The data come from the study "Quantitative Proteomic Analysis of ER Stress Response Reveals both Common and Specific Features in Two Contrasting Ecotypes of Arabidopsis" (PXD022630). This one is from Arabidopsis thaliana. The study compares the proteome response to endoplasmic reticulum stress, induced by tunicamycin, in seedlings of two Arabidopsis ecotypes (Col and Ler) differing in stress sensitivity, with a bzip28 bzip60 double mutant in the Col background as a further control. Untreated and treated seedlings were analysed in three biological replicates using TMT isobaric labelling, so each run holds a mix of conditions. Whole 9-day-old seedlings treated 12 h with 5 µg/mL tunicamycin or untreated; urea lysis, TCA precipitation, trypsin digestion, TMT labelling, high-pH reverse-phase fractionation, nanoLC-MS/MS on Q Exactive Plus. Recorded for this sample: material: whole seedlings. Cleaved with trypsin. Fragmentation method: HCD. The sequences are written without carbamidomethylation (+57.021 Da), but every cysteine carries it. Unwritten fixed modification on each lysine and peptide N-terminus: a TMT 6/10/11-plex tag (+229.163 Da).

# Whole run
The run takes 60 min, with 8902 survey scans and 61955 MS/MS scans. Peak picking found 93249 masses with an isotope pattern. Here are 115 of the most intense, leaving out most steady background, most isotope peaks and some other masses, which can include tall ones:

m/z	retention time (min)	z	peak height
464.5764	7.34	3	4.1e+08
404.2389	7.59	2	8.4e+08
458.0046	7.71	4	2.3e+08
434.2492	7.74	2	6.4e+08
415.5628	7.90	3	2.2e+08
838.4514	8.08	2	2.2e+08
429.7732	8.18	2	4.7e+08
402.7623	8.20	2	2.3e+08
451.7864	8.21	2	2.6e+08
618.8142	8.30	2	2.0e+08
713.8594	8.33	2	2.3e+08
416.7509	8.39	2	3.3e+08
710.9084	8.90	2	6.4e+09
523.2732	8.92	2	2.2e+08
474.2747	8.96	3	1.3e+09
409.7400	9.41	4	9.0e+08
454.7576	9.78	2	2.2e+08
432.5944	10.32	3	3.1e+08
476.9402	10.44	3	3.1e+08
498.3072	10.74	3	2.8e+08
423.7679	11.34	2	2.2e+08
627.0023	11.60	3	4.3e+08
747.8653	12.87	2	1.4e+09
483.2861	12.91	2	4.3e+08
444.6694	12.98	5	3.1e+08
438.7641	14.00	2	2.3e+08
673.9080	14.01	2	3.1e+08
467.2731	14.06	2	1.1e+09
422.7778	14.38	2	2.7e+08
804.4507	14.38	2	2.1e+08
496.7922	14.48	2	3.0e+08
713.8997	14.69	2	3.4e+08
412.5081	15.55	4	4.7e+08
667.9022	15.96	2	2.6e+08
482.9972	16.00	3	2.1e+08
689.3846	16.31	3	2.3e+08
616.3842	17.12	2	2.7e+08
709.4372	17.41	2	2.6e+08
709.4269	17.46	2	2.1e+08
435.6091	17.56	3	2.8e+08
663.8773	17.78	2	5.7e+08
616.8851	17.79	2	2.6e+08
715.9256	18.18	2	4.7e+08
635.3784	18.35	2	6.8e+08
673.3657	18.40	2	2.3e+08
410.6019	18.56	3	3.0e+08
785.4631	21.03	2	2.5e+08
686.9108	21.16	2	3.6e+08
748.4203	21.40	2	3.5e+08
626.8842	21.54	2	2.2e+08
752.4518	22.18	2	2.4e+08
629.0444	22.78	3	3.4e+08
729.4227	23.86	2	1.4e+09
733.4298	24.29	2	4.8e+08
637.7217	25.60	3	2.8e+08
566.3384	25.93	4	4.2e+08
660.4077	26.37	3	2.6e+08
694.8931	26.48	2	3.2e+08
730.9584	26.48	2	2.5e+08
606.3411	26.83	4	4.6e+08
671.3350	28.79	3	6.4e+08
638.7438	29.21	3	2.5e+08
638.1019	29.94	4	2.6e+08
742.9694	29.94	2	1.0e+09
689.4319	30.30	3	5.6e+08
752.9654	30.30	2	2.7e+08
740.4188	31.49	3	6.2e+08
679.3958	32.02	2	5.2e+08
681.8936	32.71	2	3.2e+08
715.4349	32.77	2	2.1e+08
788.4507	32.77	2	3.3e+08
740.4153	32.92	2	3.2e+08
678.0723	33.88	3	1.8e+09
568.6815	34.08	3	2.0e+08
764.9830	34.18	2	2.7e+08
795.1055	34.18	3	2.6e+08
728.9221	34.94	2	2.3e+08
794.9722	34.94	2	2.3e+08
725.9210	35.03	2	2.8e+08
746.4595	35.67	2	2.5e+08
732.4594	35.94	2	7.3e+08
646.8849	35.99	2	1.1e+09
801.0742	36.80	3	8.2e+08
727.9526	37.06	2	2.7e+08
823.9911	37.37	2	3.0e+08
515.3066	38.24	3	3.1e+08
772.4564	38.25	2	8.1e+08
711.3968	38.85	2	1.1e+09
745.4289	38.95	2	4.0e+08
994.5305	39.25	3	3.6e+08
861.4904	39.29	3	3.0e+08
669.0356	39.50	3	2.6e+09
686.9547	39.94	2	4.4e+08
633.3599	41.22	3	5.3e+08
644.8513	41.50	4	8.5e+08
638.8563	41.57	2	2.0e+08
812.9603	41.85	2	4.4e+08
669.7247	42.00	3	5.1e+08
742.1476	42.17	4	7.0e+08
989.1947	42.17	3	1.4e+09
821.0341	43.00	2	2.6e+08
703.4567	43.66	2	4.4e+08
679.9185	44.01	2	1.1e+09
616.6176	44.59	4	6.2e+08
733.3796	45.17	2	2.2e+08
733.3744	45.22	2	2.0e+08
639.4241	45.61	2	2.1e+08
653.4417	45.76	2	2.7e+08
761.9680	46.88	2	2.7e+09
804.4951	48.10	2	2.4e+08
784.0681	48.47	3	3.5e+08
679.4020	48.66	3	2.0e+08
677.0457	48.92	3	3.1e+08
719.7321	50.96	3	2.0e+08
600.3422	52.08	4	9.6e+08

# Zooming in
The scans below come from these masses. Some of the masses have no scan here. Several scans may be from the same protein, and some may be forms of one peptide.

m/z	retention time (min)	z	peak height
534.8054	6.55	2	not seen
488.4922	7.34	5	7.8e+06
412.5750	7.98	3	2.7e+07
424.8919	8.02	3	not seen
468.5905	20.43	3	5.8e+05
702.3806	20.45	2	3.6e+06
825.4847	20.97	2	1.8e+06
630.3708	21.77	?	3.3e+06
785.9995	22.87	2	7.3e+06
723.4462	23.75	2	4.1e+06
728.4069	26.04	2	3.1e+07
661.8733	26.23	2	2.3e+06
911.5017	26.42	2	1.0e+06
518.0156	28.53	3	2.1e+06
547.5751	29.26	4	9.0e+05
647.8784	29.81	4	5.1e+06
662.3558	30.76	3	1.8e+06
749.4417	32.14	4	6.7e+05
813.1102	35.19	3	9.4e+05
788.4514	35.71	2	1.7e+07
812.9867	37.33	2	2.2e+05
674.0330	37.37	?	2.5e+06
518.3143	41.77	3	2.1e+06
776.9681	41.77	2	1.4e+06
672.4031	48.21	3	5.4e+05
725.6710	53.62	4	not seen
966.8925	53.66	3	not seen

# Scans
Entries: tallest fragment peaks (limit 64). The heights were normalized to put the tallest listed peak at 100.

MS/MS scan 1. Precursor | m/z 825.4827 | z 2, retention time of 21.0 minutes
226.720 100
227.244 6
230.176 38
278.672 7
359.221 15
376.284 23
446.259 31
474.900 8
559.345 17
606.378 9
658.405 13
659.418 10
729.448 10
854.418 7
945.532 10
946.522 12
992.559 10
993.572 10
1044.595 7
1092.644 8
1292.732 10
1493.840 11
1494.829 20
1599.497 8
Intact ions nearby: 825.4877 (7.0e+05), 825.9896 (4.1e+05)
Ion assignments: y1 +K = 376.284; y3 +TE = 606.378; y7 = 992.559; b1 +E = 359.221; b2 +S = 446.259; b3 +I = 559.345; b4 +V = 658.405; b5 +A = 729.448; b7 +SE = 945.532; b8 +V = 1044.595; intact tag = 230.176; b4 iso1 = 659.418; y7 iso1 = 993.572
Possible peptides: {"ESIVASEVTEK": "99%"}
Protein: 5'-adenylylsulfate reductase 3, chloroplastic (APR3, P92980)

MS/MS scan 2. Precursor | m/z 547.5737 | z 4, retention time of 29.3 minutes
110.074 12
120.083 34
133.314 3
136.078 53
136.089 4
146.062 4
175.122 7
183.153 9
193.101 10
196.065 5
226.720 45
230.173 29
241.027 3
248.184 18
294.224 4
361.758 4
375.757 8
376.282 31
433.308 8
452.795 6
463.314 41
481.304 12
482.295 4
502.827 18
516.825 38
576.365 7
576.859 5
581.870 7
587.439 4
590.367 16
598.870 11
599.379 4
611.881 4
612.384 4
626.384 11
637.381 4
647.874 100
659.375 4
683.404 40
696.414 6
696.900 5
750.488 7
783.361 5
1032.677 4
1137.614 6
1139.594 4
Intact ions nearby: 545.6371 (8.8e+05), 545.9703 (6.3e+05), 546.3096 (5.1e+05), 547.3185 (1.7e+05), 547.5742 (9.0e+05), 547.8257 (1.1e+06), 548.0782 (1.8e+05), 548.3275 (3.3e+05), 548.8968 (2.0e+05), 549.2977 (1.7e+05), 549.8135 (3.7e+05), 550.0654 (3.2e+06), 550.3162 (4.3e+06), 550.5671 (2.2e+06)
Ion assignments: y1 +K = 376.282; y2 +S = 463.314; y3 +Y = 626.384; y4 +G = 683.404; b1 +K = 587.439; b1++ = 294.224; b2++ +Y = 375.757; b4++ +PG = 452.795; b5++ +G = 481.304; b6++ +A = 516.825; b7++ +F = 590.367; b8++ +D = 647.874; b9++ +P = 696.414; imm(F) = 120.083; imm(Y) = 136.078; intact tag = 230.173
Possible peptides: {"KYPGGAFDPLGYSK": "99%"}
Protein: Chlorophyll a-b binding protein 6, chloroplastic (LHCA1, Q01667)

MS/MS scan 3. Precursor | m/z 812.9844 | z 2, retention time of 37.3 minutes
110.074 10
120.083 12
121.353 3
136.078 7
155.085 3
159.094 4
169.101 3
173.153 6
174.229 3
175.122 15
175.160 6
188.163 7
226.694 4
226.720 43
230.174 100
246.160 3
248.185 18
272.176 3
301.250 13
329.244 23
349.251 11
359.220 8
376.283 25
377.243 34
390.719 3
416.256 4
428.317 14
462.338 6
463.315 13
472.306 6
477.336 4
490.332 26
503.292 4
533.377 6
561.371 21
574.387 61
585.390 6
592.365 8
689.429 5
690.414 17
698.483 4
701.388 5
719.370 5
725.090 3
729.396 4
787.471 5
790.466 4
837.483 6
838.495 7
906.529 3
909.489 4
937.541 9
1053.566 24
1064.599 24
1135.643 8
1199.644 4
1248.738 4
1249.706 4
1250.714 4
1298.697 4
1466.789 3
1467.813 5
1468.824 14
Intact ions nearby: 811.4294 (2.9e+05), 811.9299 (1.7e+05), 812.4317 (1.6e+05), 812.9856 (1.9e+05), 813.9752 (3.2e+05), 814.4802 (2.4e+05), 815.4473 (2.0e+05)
Ion assignments: y1 +K = 376.283; y2 +S = 463.315; y3 +E = 592.365; y5 +FV = 838.495; y7 +PE = 1064.599; y8 +A = 1135.643; y9 +L = 1248.738; b1 +F = 377.243; b2 +L = 490.332; b3 +A = 561.371; b5 +PE = 787.471; b9 = 1249.706; a1 = 349.251; a2 = 462.338; a3 = 533.377; imm(F) = 120.083; intact tag = 230.174; b9 iso1 = 1250.714
Possible peptides: {"FLAPEFVESK": "99%"}
Protein: Uncharacterized protein F14F8_60 (F14F8_60, Q9LFV8)

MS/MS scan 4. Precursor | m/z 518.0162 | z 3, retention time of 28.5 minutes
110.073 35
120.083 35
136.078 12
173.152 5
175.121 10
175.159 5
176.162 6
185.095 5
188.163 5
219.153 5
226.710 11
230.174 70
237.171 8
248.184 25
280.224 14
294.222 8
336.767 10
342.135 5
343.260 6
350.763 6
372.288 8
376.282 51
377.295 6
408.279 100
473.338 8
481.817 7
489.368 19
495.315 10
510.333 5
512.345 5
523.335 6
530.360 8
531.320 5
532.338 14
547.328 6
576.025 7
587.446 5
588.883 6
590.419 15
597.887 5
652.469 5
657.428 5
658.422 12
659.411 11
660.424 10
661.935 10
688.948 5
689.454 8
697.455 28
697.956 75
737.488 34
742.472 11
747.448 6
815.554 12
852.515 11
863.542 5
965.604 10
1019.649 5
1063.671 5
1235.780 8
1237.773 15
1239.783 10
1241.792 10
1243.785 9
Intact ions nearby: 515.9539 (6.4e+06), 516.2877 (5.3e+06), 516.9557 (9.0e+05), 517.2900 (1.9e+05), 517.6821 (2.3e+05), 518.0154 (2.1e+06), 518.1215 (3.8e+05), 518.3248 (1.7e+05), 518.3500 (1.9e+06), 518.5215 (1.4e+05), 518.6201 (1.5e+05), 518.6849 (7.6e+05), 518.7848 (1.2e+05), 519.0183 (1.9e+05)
Ion assignments: y1 +K = 376.282; y2 +L = 489.368; y3 +T = 590.419; y4 +F = 737.488; y5 +D = 852.515; y6 +L = 965.604; b1++ +K = 294.222; b2++ +L = 350.763; b3 +D = 815.554; b3++ = 408.279; b4++ +F = 481.817; b5 +T = 1063.671; b5++ = 532.338; b6++ +L = 588.883; b5-H2O++ = 523.335; prec-NH3+++ = 512.345; imm(F) = 120.083; intact tag = 230.174
Possible peptides: {"KLDFTLK": "99%"}
Protein: Synaptotagmin-5 (SYT5, Q8L706)

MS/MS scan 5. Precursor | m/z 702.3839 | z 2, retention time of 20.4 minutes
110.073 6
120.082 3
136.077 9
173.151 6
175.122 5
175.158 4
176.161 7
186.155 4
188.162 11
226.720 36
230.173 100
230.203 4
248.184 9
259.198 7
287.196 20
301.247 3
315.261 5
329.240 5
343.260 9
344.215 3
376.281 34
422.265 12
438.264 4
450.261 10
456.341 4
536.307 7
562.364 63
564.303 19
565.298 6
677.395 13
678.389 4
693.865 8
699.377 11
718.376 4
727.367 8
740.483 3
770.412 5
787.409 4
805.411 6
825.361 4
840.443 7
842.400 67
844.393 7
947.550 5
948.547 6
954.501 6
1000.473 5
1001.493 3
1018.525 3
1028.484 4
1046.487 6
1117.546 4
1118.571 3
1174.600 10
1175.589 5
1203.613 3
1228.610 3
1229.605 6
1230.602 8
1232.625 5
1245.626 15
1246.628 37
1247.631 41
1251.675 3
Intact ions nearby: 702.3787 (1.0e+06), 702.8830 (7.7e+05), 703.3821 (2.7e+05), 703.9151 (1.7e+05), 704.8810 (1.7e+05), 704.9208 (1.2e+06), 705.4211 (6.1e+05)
Ion assignments: y1 +K = 376.281; y2 +W = 562.364; y3 +D = 677.395; y5 +NY = 954.501; b1 +G = 287.196; b2 +Y = 450.261; b3 +N = 564.303; b4 +Y = 727.367; b5 +D = 842.400; b6 +W = 1028.484; b5-NH3 = 825.361; a1 = 259.198; a2 = 422.265; a3 = 536.307; a4 = 699.377; a6 = 1000.473; prec-NH3++ = 693.865; imm(Y) = 136.077; intact tag = 230.173; b3 iso1 = 565.298; y3 iso1 = 678.389; a6 iso1 = 1001.493
Possible peptides: {"GYNYDWK": "99%"}
Protein: Phenylalanine--tRNA ligase alpha subunit, cytoplasmic (At4g39280, Q9T034)

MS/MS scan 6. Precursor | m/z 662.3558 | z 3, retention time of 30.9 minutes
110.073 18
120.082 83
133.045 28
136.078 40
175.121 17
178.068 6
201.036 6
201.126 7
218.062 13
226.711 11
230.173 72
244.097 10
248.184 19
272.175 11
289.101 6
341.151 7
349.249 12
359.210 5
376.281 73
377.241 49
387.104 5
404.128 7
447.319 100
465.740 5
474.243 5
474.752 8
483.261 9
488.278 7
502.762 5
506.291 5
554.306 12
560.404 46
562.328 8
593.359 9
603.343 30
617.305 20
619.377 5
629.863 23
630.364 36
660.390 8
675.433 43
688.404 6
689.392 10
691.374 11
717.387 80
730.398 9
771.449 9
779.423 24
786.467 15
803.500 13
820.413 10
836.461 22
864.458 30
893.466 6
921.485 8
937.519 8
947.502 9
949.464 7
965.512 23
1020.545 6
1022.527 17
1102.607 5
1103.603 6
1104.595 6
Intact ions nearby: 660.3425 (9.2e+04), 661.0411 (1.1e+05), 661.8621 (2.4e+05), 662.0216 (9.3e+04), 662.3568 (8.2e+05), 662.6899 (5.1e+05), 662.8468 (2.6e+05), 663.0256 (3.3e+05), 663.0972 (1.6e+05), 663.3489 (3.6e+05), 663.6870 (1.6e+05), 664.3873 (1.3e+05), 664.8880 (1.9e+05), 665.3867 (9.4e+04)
Ion assignments: y1 +K = 376.281; y2 +A = 447.319; y3 +L = 560.404; y4 +D = 675.433; y5 +Q = 803.500; y7 +GC = 1020.545; b1 +F = 377.241; b3 +PE = 603.343; b4 +N = 717.387; b5 +F = 864.458; b6 +T = 965.512; b7 +G = 1022.527; y5-NH3 = 786.467; b6-H2O = 947.502; a1 = 349.249; a4 = 689.392; a5 = 836.461; a6 = 937.519; internal-GC = 218.062; internal-EN = 244.097; internal-CQ = 289.101; internal-PEN = 341.151; internal-CQD = 404.128; imm(F) = 120.082; imm(C(cam)) = 133.045; intact tag = 230.173
Possible peptides: {"FPENFTGCQDLAK": "99%"}
Protein: Photosystem I reaction center subunit N, chloroplastic (PSAN, P49107)

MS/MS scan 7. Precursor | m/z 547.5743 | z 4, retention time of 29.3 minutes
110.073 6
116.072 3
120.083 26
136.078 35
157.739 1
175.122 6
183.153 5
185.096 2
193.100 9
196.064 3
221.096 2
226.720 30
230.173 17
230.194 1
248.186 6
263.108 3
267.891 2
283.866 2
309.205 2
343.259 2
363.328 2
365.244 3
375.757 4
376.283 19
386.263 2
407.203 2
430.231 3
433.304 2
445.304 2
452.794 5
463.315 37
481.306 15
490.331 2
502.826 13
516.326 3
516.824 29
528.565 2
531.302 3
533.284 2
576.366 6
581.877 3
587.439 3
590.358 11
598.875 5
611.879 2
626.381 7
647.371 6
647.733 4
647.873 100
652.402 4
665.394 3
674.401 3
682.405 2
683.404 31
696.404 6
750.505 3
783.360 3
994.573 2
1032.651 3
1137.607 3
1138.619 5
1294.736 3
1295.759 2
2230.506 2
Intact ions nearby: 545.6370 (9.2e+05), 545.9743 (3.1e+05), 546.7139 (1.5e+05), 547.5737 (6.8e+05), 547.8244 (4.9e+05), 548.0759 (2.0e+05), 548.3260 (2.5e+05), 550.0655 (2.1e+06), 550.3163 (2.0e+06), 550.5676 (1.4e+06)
The same precursor as scan 2 and at about the same time. The peaks in common include that scan's b6++, b7++, b8++, b9++, y1, y2, y3 and y4.
Ion assignments: y1 +K = 376.283; y2 +S = 463.315; y3 +Y = 626.381; y4 +G = 683.404; b1 +K = 587.439; b2 +Y = 750.505; b2++ = 375.757; b4++ +PG = 452.794; b5++ +G = 481.306; b6 +A = 1032.651; b6++ = 516.824; b7++ +F = 590.358; b8 +D = 1294.736; b8++ = 647.873; b9++ +P = 696.404; y2-H2O = 445.304; y4-H2O = 665.394; y8-NH3 = 1138.619; internal-GY-CO = 193.100; internal-GY = 221.096; internal-FD = 263.108; imm(F) = 120.083; imm(Y) = 136.078; intact tag = 230.173; b8 iso1 = 1295.759
Possible peptides: {"KYPGGAFDPLGYSK": "99%"}
Protein: Chlorophyll a-b binding protein 6, chloroplastic (LHCA1, Q01667)

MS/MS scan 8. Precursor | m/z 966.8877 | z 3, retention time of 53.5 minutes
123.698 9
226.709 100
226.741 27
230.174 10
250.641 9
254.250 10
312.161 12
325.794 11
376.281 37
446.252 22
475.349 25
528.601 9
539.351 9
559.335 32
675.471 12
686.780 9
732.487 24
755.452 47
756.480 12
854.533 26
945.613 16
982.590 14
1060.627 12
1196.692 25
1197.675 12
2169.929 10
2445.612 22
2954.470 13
Ion assignments: y1 +K = 376.281; y2 +V = 475.349; y4 +SL = 675.471; y5 +G = 732.487; y8 +GGV = 945.613; y9 +D = 1060.627; b2 +SE = 446.252; b3 +I = 559.335; b5 +PV = 755.452; b6 +V = 854.533; b7 +Q = 982.590; b9 +VD = 1196.692; internal-VDP = 312.161; intact tag = 230.174
Possible peptides: {"SEIPVVQVDPVFEGLDGGVGSLVK": "99%"}
Protein: 5'-adenylylsulfate reductase 3, chloroplastic (APR3, P92980) (or a close relative)

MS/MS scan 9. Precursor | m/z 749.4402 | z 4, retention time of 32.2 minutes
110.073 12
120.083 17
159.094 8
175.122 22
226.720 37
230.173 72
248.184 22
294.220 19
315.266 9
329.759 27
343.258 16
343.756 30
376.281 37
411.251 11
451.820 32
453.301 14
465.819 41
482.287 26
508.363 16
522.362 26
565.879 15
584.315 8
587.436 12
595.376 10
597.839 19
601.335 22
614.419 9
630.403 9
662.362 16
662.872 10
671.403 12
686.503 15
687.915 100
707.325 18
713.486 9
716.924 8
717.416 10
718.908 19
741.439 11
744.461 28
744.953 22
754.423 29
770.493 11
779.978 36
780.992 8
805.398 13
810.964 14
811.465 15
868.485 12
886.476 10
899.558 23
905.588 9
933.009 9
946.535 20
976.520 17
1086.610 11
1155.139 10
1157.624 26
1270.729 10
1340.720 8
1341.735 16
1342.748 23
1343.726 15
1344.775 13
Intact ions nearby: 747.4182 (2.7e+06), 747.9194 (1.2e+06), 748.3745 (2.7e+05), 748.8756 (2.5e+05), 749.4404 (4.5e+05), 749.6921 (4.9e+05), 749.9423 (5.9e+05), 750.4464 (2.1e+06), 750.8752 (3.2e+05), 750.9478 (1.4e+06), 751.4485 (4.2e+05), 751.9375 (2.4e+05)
Ion assignments: y1 +K = 376.281; y4 +GKD = 905.588; y4++ = 453.301; y6++ +CE = 597.839; y7++ +E = 662.362; y8++ +L = 718.908; y9++ +A = 754.423; y10++ +I = 810.964; y11++ +D = 868.485; y12++ +E = 933.009; y13++ +S = 976.520; y16++ +PFI = 1155.139; b1 +K = 587.436; b1++ = 294.220; b2 +V = 686.503; b2++ = 343.756; b4++ +PF = 465.819; b5++ +I = 522.362; b6++ +S = 565.879; b7++ +E = 630.403; b8++ +D = 687.915; b9++ +I = 744.461; b10++ +A = 779.978; imm(F) = 120.083; intact tag = 230.173; y7++ iso1 = 662.872; b9++ iso1 = 744.953; y10++ iso1 = 811.465
Possible peptides: {"KVPFISEDIALECEGKDK": "99%"}
Protein: Photosystem I reaction center subunit N, chloroplastic (PSAN, P49107)

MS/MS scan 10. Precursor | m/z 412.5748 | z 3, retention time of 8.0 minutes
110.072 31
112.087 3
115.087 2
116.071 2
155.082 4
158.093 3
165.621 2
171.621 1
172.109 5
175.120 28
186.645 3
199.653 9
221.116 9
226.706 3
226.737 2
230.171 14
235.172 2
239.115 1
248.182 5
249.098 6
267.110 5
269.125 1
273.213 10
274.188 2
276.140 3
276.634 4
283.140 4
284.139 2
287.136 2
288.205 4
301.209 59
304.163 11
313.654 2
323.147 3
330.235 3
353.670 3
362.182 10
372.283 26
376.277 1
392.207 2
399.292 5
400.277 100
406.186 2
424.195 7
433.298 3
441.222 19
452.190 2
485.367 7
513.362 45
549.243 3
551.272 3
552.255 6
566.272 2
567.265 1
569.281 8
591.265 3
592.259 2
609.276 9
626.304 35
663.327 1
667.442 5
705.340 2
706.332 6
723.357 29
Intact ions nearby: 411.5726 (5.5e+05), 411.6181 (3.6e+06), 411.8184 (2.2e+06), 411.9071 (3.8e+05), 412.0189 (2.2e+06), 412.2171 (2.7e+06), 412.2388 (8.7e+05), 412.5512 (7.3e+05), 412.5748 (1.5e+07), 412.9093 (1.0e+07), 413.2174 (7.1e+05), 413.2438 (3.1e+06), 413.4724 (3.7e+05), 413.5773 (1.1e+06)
Ion assignments: y1 +R = 175.120; y2 +E = 304.163; y3 +H = 441.222; y3++ = 221.116; y4 +Q = 569.281; y5 +G = 626.304; y5++ = 313.654; y6 +P = 723.357; y6++ = 362.182; b1 +A = 301.209; b2 +V = 400.277; b3 +L = 513.362; b5 +PG = 667.442; y1-NH3 = 158.093; y2-NH3 = 287.136; y3-NH3 = 424.195; y4-H2O = 551.272; y4-NH3 = 552.255; y4-H2O++ = 276.140; y4-NH3++ = 276.634; y5-NH3 = 609.276; y6-H2O = 705.340; y6-NH3 = 706.332; y6-NH3++ = 353.670; a1 = 273.213; a2 = 372.283; a3 = 485.367; internal-PG = 155.082; internal-HE-CO = 239.115; internal-HE-H2O = 249.098; internal-HE = 267.110; internal-PGQ = 283.140; internal-GQH = 323.147; internal-GQHE = 452.190; internal-PGQHE = 549.243; imm(H) = 110.072; imm(R-NH3) = 112.087; intact tag = 230.171
Possible peptides: {"AVLPGQHER": "90%"}
Protein: 5'-adenylylsulfate reductase 3, chloroplastic (APR3, P92980) (or a close relative)

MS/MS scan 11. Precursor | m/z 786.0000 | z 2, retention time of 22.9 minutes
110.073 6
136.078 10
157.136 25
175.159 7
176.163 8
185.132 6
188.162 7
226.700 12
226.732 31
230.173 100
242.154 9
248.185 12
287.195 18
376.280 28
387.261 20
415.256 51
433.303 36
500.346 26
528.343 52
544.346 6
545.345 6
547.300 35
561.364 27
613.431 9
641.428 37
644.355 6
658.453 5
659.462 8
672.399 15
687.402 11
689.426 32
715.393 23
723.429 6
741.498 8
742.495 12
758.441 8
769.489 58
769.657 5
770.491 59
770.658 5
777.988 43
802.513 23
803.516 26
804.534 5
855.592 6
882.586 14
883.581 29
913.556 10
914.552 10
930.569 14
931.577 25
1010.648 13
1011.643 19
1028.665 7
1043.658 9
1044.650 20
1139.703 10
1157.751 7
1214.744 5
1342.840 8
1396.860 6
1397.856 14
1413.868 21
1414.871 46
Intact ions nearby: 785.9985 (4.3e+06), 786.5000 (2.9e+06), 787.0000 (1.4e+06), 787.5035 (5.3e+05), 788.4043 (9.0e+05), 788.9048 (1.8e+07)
Ion assignments: y1 +K = 376.280; y2 +G = 433.303; y3 +Q = 561.364; y4 +Q = 689.426; y5 +I = 802.513; y6 +Q = 930.569; y7 +L = 1043.658; b1 +G = 287.195; b2 +Q = 415.256; b3 +L = 528.343; b4 +L = 641.428; b5 +Q = 769.489; y4-NH3 = 672.399; a2 = 387.261; a3 = 500.346; a4 = 613.431; a5 = 741.498; internal-QL = 242.154; intact tag = 230.173
Possible peptides: {"GQLLQIQQGK": "99%"}
Protein: Phenylalanine--tRNA ligase alpha subunit, cytoplasmic (At4g39280, Q9T034)

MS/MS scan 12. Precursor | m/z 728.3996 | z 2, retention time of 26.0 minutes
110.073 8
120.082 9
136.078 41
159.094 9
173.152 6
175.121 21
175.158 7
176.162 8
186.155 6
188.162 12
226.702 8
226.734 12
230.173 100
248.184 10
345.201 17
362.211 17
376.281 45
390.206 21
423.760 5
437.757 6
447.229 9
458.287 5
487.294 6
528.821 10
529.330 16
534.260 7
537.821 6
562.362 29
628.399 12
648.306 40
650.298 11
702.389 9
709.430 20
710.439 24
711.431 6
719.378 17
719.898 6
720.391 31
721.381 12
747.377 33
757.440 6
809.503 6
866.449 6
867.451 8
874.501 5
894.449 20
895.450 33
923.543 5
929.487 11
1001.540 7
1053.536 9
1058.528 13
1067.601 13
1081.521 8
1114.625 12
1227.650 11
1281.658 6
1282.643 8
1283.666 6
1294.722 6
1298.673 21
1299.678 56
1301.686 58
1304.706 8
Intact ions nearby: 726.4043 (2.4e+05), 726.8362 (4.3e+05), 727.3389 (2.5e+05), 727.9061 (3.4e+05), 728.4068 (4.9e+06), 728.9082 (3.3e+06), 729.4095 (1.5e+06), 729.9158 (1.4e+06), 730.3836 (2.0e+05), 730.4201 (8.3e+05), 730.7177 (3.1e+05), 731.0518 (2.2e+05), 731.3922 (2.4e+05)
Ion assignments: y1 +K = 376.281; y2 +W = 562.362; y3 +F = 709.430; b1 +C = 390.206; b2 +G = 447.229; b3 +S = 534.260; b4 +N = 648.306; b5 +V = 747.377; b6 +F = 894.449; a1 = 362.211; a5 = 719.378; a6 = 866.449; prec-NH3++ = 719.898; imm(F) = 120.082; imm(W) = 159.094; intact tag = 230.173
Possible peptides: {"CGSNVFWK": "99%"}
Protein: Photosystem I reaction center subunit N, chloroplastic (PSAN, P49107)

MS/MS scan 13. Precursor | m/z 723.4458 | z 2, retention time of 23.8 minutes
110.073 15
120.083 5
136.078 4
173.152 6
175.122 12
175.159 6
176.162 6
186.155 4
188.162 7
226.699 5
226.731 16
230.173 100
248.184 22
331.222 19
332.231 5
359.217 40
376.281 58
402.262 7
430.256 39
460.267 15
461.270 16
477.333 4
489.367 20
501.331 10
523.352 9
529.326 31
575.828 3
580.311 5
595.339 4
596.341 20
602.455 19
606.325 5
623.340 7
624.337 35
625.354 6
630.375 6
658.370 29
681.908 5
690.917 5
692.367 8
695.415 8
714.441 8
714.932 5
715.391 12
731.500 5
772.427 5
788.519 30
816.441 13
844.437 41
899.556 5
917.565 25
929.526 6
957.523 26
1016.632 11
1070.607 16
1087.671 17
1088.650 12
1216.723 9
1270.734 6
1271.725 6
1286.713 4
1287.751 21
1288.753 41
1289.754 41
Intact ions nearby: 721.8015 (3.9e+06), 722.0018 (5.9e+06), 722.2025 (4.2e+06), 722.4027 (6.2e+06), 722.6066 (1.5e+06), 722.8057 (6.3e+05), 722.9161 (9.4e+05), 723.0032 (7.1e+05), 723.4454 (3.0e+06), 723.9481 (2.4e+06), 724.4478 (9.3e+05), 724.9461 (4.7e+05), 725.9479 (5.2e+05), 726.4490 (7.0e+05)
Ion assignments: y1 +K = 376.281; y2 +L = 489.367; y3 +L = 602.455; y4 +E = 731.500; y5 +G = 788.519; y6 +E = 917.565; y7 +V = 1016.632; y8 +A = 1087.671; b1 +E = 359.217; b2 +A = 430.256; b3 +V = 529.326; b4 +E = 658.370; b5 +G = 715.391; b6 +E = 844.437; b7 +L = 957.523; b8 +L = 1070.607; y6-H2O = 899.556; a1 = 331.222; a2 = 402.262; a3 = 501.331; a4 = 630.375; a6 = 816.441; a7 = 929.526; prec-H2O++ = 714.441; prec-NH3++ = 714.932; intact tag = 230.173; a1 iso1 = 332.231
Possible peptides: {"EAVEGELLK": "99%"}
Protein: Vacuolar protein sorting-associated protein 51 homolog (VPS51, Q0WQ75)

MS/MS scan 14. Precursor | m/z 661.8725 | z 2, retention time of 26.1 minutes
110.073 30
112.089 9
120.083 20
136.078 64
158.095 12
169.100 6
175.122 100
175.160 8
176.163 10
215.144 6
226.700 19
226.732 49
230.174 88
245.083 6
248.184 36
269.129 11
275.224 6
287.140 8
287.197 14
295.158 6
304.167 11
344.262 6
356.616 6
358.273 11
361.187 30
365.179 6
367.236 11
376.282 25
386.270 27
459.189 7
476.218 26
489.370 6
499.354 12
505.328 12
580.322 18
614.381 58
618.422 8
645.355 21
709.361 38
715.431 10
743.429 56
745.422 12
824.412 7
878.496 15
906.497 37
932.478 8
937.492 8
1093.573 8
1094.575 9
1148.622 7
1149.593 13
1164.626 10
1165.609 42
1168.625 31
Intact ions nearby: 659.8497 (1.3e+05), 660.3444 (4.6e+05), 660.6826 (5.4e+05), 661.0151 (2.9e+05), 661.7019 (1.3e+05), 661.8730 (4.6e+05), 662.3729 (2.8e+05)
Ion assignments: y1 +R = 175.122; y2 +E = 304.167; y4 +YL = 580.322; y5 +E = 709.361; y6 +D = 824.412; y7 +I = 937.492; b1 +G = 287.197; b2 +V = 386.270; b3 +I = 499.354; b4 +D = 614.381; b5 +E = 743.429; b6 +Y = 906.497; b8 +LE = 1148.622; y1-NH3 = 158.095; y2-NH3 = 287.140; a2 = 358.273; a5 = 715.431; a6 = 878.496; internal-DE = 245.083; imm(R-NH3) = 112.089; imm(Y) = 136.078; intact tag = 230.174
Possible peptides: {"GVIDEYLER": "99%"}
Protein: Photosystem I reaction center subunit N, chloroplastic (PSAN, P49107)

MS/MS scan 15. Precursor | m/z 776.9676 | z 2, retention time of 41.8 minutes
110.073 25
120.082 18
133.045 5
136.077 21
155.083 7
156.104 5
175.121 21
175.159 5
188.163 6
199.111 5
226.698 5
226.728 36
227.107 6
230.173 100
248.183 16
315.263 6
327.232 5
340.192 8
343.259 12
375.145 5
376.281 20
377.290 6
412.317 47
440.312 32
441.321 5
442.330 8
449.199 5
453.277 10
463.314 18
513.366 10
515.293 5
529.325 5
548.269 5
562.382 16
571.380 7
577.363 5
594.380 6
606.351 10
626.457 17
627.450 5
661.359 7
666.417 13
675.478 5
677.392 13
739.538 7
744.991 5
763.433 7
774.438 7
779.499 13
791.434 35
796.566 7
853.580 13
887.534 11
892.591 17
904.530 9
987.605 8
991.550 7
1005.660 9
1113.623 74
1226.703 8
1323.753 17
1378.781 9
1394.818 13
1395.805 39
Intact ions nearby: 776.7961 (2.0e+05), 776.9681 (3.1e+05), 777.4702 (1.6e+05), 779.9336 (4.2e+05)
Ion assignments: y1 +R = 175.121; y4 +GCG = 449.199; y5 +V = 548.269; y6 +I = 661.359; y7 +L = 774.438; y8 +L = 887.534; y10 +PE = 1113.623; y11 +I = 1226.703; b1 +P = 327.232; b2 +I = 440.312; b4 +PE = 666.417; b5 +L = 779.499; b6 +L = 892.591; b7 +I = 1005.660; b11 = 1378.781; y3-NH3 = 375.145; a2 = 412.317; internal-IPE = 340.192; internal-IPEL = 453.277; imm(C(cam)) = 133.045; intact tag = 230.173; b2 iso1 = 441.321
Possible peptides: {"PIPELLIVGCGR": "99%"}
Protein: NADH dehydrogenase [ubiquinone] 1 alpha subcomplex assembly factor 3 (AXX17_At3g54560, A0A178VD63)

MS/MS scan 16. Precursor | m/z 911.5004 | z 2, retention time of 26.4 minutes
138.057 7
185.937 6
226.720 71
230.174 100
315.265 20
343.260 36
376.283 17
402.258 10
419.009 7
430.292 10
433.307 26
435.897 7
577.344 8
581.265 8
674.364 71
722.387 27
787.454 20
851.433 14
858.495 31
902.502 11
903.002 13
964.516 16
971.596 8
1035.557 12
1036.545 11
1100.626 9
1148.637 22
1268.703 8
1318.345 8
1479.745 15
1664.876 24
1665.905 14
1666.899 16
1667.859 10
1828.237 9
Ion assignments: y1 +K = 376.283; y2 +G = 433.307; y4 +CE = 722.387; y5 +E = 851.433; y6 +L = 964.516; y7 +A = 1035.557; y8 +I = 1148.637; y11 +SED = 1479.745; b1 +I = 343.260; b2 +S = 430.292; b4 +ED = 674.364; b5 +I = 787.454; b6 +A = 858.495; b7 +L = 971.596; b8 +E = 1100.626; a1 = 315.265; prec-H2O++ = 902.502; prec-NH3++ = 903.002; intact tag = 230.174; y7 iso1 = 1036.545
Possible peptides: {"ISEDIALECEGK": "99%"}
Protein: Photosystem I reaction center subunit N, chloroplastic (PSAN, P49107)

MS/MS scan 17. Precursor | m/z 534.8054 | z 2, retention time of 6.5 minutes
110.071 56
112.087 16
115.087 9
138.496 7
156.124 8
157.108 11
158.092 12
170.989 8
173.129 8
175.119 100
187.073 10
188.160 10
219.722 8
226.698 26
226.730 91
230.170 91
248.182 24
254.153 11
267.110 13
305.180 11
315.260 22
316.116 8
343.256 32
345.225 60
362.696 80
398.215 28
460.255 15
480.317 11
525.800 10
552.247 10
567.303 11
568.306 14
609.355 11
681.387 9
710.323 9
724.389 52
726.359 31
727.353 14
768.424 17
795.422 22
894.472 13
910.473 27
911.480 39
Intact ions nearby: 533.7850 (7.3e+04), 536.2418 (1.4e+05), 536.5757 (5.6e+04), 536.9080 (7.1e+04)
Ion assignments: y1 +R = 175.119; y3 +AV = 345.225; y4 +D = 460.255; y6 +HE = 726.359; b1 +I = 343.256; b2 +H = 480.317; b3 +E = 609.355; b4 +D = 724.389; b4++ = 362.696; b5 +A = 795.422; b5++ = 398.215; y1-H2O = 157.108; y1-NH3 = 158.092; a1 = 315.260; prec-H2O++ = 525.800; internal-DA = 187.073; internal-HE = 267.110; internal-EDA = 316.116; imm(H) = 110.071; imm(R-NH3) = 112.087; intact tag = 230.170; y6 iso1 = 727.353
Possible peptides: {"IHEDAVR": "90%"}
Protein: Vacuolar protein sorting-associated protein 51 homolog (VPS51, Q0WQ75)

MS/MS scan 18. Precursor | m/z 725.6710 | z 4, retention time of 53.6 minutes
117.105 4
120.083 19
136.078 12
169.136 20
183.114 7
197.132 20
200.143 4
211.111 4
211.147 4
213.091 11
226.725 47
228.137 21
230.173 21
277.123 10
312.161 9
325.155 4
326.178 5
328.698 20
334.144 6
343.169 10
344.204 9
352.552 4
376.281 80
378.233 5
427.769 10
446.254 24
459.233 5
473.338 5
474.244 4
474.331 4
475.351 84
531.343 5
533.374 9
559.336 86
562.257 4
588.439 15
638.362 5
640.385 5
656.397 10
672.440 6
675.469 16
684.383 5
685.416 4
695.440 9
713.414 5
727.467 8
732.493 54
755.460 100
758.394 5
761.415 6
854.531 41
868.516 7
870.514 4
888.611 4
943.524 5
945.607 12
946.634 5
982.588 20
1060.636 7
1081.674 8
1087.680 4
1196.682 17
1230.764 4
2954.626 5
Ion assignments: y1 +K = 376.281; y2 +V = 475.351; y3 +L = 588.439; y4 +S = 675.469; y5 +G = 732.493; y8 +GGV = 945.607; y9 +D = 1060.636; b2 +SE = 446.254; b3 +I = 559.336; b4 +P = 656.397; b5 +V = 755.460; b6 +V = 854.531; b7 +Q = 982.588; b8 +V = 1081.674; b9 +D = 1196.682; a3 = 531.343; a5 = 727.467; internal-PV-CO = 169.136; internal-PV = 197.132; internal-VQ-CO = 200.143; internal-IP = 211.147; internal-DP = 213.091; internal-VQ = 228.137; internal-FE = 277.123; internal-VDP = 312.161; internal-FEG = 334.144; internal-QVD = 343.169; internal-PVF = 344.204; internal-DPVF = 459.233; internal-PVVQVD = 638.362; imm(F) = 120.083; intact tag = 230.173
Possible peptides: {"SEIPVVQVDPVFEGLDGGVGSLVK isolated at M+1": "99%"}
Protein: 5'-adenylylsulfate reductase 3, chloroplastic (APR3, P92980) (or a close relative)

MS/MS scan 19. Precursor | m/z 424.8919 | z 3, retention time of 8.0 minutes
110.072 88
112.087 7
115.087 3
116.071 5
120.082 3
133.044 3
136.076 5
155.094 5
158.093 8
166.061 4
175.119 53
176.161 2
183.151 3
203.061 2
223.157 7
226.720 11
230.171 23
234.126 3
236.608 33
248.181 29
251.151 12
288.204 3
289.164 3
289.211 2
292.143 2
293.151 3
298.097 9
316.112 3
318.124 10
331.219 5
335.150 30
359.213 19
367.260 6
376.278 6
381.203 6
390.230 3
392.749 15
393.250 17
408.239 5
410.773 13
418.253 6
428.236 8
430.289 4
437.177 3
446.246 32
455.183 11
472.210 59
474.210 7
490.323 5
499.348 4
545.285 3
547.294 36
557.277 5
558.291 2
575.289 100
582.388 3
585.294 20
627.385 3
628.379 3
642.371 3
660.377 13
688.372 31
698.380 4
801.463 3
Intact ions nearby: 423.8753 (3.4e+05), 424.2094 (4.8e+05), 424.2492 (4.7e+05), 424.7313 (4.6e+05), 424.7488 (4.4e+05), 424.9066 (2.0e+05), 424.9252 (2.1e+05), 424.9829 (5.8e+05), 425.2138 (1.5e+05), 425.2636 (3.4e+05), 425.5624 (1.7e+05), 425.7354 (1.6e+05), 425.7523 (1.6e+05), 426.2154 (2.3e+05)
Ion assignments: y1 +R = 175.119; y2 +C = 335.150; y3 +H = 472.210; y3++ = 236.608; y4 +I = 585.294; y4++ = 293.151; y5 +L = 698.380; b1 +E = 359.213; b2 +S = 446.246; b3 +E = 575.289; b4 +L = 688.372; b5 +I = 801.463; y1-NH3 = 158.093; y2-NH3 = 318.124; y3-NH3 = 455.183; b2-H2O = 428.236; b3-H2O = 557.277; a1 = 331.219; a2 = 418.253; a3 = 547.294; a4 = 660.377; internal-IH-CO = 223.157; internal-IH = 251.151; internal-HC = 298.097; imm(H) = 110.072; imm(R-NH3) = 112.087; imm(C(cam)) = 133.044; intact tag = 230.171
Possible peptides: {"ESELIHCR": "90%"}
Protein: Chlorophyll a-b binding protein 6, chloroplastic (LHCA1, Q01667)

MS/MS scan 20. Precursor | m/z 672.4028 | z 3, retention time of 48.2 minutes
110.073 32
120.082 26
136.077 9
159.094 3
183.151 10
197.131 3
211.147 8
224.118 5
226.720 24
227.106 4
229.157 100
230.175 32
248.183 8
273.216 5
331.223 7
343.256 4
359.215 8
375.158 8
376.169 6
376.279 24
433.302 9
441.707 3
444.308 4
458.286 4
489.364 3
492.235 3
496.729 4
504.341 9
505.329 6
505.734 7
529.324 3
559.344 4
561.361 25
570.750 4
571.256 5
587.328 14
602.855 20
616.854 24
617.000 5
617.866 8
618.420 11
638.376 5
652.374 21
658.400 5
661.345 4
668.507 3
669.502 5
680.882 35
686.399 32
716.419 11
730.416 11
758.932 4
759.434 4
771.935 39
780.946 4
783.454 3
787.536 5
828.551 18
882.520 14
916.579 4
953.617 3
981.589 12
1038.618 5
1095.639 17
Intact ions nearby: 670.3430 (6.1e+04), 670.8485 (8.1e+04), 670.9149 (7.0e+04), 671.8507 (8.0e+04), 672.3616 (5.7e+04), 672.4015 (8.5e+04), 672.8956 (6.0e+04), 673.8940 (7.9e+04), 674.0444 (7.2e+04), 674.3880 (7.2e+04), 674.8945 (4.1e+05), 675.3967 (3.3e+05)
Ion assignments: y2 +PL = 229.157; b1 +E = 359.215; b2 +V = 458.286; b3 +E = 587.328; b4 +V = 686.399; b5 +P = 783.454; b6 +V = 882.520; b7 +V = 981.589; b8 +G = 1038.618; b9 +G = 1095.639; b10++ +H = 616.854; b11++ +A = 652.374; b12++ +G = 680.882; b13++ +V = 730.416; b14++ +T = 780.946; y2-H2O = 211.147; b14-H2O++ = 771.935; a1 = 331.223; a3 = 559.344; a4 = 658.400; internal-VP = 197.131; imm(H) = 110.073; intact tag = 230.175
Possible peptides: {"EVEVPVVGGHAGVTILPL": "99%"}
Protein: Malate dehydrogenase 1, peroxisomal (PMDH1, O82399)

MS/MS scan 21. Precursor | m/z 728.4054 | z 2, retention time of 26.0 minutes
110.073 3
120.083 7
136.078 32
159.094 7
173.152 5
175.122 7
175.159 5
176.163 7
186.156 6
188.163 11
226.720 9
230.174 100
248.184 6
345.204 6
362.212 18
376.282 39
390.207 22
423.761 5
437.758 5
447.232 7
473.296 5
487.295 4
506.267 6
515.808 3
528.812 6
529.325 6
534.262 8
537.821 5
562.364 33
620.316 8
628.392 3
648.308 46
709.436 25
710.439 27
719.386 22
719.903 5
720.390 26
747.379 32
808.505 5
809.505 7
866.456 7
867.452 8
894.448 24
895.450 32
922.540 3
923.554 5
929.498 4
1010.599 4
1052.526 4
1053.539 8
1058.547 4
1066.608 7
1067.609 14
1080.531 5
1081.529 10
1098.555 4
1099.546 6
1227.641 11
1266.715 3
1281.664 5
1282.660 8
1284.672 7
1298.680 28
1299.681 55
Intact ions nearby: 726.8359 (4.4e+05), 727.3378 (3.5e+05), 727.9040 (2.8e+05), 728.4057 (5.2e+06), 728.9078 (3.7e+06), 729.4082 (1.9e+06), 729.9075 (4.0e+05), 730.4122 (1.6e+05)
The same precursor as scan 12 and at about the same time. Recurring here: that scan's b2, b3, b4, b5, b6, y1, y2 and y3.
Ion assignments: y1 +K = 376.282; y2 +W = 562.364; y3 +F = 709.436; y4 +V = 808.505; y7 +GSN = 1066.608; b1 +C = 390.207; b2 +G = 447.232; b3 +S = 534.262; b4 +N = 648.308; b5 +V = 747.379; b6 +F = 894.448; b7 +W = 1080.531; a1 = 362.212; a3 = 506.267; a4 = 620.316; a5 = 719.386; a6 = 866.456; a7 = 1052.526; imm(F) = 120.083; imm(W) = 159.094; intact tag = 230.174
Possible peptides: {"CGSNVFWK": "99%"}
Protein: Photosystem I reaction center subunit N, chloroplastic (PSAN, P49107)

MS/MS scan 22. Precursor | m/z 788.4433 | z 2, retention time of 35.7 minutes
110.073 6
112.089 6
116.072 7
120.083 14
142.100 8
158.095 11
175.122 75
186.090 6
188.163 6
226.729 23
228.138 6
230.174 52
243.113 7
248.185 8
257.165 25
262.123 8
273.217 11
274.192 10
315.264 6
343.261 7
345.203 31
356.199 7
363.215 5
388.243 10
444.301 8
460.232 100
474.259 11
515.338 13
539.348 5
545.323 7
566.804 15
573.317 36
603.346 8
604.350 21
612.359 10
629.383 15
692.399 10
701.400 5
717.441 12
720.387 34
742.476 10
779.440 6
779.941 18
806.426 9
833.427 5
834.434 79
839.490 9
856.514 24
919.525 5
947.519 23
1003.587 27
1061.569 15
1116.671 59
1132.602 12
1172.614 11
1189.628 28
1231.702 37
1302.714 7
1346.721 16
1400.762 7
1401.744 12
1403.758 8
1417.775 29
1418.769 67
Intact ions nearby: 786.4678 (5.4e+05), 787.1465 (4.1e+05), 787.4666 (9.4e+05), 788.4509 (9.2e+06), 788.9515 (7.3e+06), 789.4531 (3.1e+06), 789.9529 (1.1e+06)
Ion assignments: y1 +R = 175.122; y2 +V = 274.192; y4 +GI = 444.301; y5 +A = 515.338; y6 +N = 629.383; y7 +I = 742.476; y8 +N = 856.514; y9 +F = 1003.587; y10 +L = 1116.671; y11 +D = 1231.702; b1 +D = 345.203; b2 +D = 460.232; b3 +L = 573.317; b4 +F = 720.387; b5 +N = 834.434; b6 +I = 947.519; b7 +N = 1061.569; b8 +A = 1132.602; b9 +G = 1189.628; b10 +I = 1302.714; y1-NH3 = 158.095; y2-NH3 = 257.165; y6-NH3 = 612.359; y8-NH3 = 839.490; a3 = 545.323; a4 = 692.399; a6 = 919.525; prec-H2O++ = 779.440; prec-NH3++ = 779.941; internal-NA = 186.090; internal-NI = 228.138; internal-NAG = 243.113; internal-FN = 262.123; internal-INAG = 356.199; imm(R-NH3) = 112.089; imm(F) = 120.083; intact tag = 230.174
Possible peptides: {"DDLFNINAGIVR": "99%"}
Protein: Malate dehydrogenase 1, peroxisomal (PMDH1, O82399)

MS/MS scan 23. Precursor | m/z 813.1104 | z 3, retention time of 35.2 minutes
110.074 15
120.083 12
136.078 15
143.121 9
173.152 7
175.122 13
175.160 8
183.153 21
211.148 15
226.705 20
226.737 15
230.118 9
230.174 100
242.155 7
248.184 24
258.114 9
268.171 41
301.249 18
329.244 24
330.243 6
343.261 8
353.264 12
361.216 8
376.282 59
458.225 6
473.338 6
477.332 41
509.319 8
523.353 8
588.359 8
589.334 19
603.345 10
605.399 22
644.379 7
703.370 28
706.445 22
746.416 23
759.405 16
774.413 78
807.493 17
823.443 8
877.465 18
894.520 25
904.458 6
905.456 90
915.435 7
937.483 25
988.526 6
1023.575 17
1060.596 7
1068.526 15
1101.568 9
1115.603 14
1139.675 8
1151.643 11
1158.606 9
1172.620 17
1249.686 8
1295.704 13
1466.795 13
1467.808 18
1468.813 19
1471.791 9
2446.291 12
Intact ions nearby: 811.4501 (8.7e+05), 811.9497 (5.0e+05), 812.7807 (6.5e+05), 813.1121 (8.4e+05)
Ion assignments: y1 +K = 376.282; y2 +T = 477.332; y3 +Q = 605.399; y4 +T = 706.445; y5 +T = 807.493; y6 +S = 894.520; y7 +E = 1023.575; y8 +Q = 1151.643; b1 +M = 361.216; b3 +LD = 589.334; b4 +N = 703.370; b5 +A = 774.413; b6 +M = 905.456; b8 +PL = 1115.603; b9 +G = 1172.620; y3-NH3 = 588.359; y13-NH3++ = 823.443; a5 = 746.416; a6 = 877.465; internal-PL-CO = 183.153; internal-PL = 211.148; internal-TQ = 230.118; internal-LQ = 242.155; internal-QE = 258.114; internal-PLG = 268.171; internal-PLGLQ = 509.319; intact tag = 230.174
Possible peptides: {"MLDNAMPLGLQESTTQTK isolated at M+1": "95%"}
Protein: Putative RRM-containing protein (BPL4, Q8L9M9)

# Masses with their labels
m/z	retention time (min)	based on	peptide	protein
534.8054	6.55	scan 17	IHEDAVR	VPS51
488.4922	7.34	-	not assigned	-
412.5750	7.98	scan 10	AVLPGQHER	APR3 (or a close relative)
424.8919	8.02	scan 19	ESELIHCR	LHCA1
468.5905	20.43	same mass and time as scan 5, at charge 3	GYNYDWK	At4g39280
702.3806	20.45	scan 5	GYNYDWK	At4g39280
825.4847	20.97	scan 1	ESIVASEVTEK	APR3
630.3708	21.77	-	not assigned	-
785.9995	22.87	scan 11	GQLLQIQQGK	At4g39280
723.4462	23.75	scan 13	EAVEGELLK	VPS51
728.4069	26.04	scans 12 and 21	CGSNVFWK	PSAN
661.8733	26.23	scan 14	GVIDEYLER	PSAN
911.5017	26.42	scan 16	ISEDIALECEGK	PSAN
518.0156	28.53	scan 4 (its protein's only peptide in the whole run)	KLDFTLK	SYT5 (rests on one peptide)
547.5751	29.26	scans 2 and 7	KYPGGAFDPLGYSK	LHCA1
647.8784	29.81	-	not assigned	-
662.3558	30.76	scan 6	FPENFTGCQDLAK	PSAN
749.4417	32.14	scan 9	KVPFISEDIALECEGKDK	PSAN
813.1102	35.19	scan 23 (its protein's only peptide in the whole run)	MLDNAMPLGLQESTTQTK isolated at M+1	BPL4 (rests on one peptide)
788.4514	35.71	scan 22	DDLFNINAGIVR	PMDH1
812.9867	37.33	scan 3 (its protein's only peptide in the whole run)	FLAPEFVESK	Uncharacterized protein F14F8_60 (Q9LFV8) (rests on one peptide)
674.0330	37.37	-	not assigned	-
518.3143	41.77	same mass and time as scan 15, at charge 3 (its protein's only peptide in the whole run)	PIPELLIVGCGR	NADH dehydrogenase [ubiquinone] 1 alpha subcomplex assembly factor 3 (A0A178VD63) (rests on one peptide)
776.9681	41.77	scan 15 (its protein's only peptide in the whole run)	PIPELLIVGCGR	NADH dehydrogenase [ubiquinone] 1 alpha subcomplex assembly factor 3 (A0A178VD63) (rests on one peptide)
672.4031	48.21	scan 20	EVEVPVVGGHAGVTILPL	PMDH1
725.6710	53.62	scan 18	SEIPVVQVDPVFEGLDGGVGSLVK isolated at M+1	APR3 (or a close relative)
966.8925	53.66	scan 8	SEIPVVQVDPVFEGLDGGVGSLVK	APR3 (or a close relative)

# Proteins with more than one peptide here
- Scans 1, 8, 10 and 18: 3 peptides of 5'-adenylylsulfate reductase 3, chloroplastic (APR3, P92980). These scans cover residues 66-76, 227-250 and 292-300 of its 458 residues. 2 of the peptides could also come from a close relative.
- Scans 2, 7 and 19: 2 peptides of Chlorophyll a-b binding protein 6, chloroplastic (LHCA1, Q01667). These scans cover residues 85-92 and 166-179 of its 241 residues.
- Scans 5 and 11: 2 peptides of Phenylalanine--tRNA ligase alpha subunit, cytoplasmic (At4g39280, Q9T034). These scans cover residues 131-140 and 298-304 of its 485 residues.
- Scans 6, 9, 12, 14, 16 and 21: 5 peptides of Photosystem I reaction center subunit N, chloroplastic (PSAN, P49107). These scans cover residues 87-95, 128-140, 143-160 and 163-170 of its 171 residues.
- Scans 13 and 17: 2 peptides of Vacuolar protein sorting-associated protein 51 homolog (VPS51, Q0WQ75). These scans cover residues 292-298 and 409-417 of its 780 residues.
- Scans 20 and 22: 2 peptides of Malate dehydrogenase 1, peroxisomal (PMDH1, O82399). These scans cover residues 129-140 and 209-226 of its 354 residues.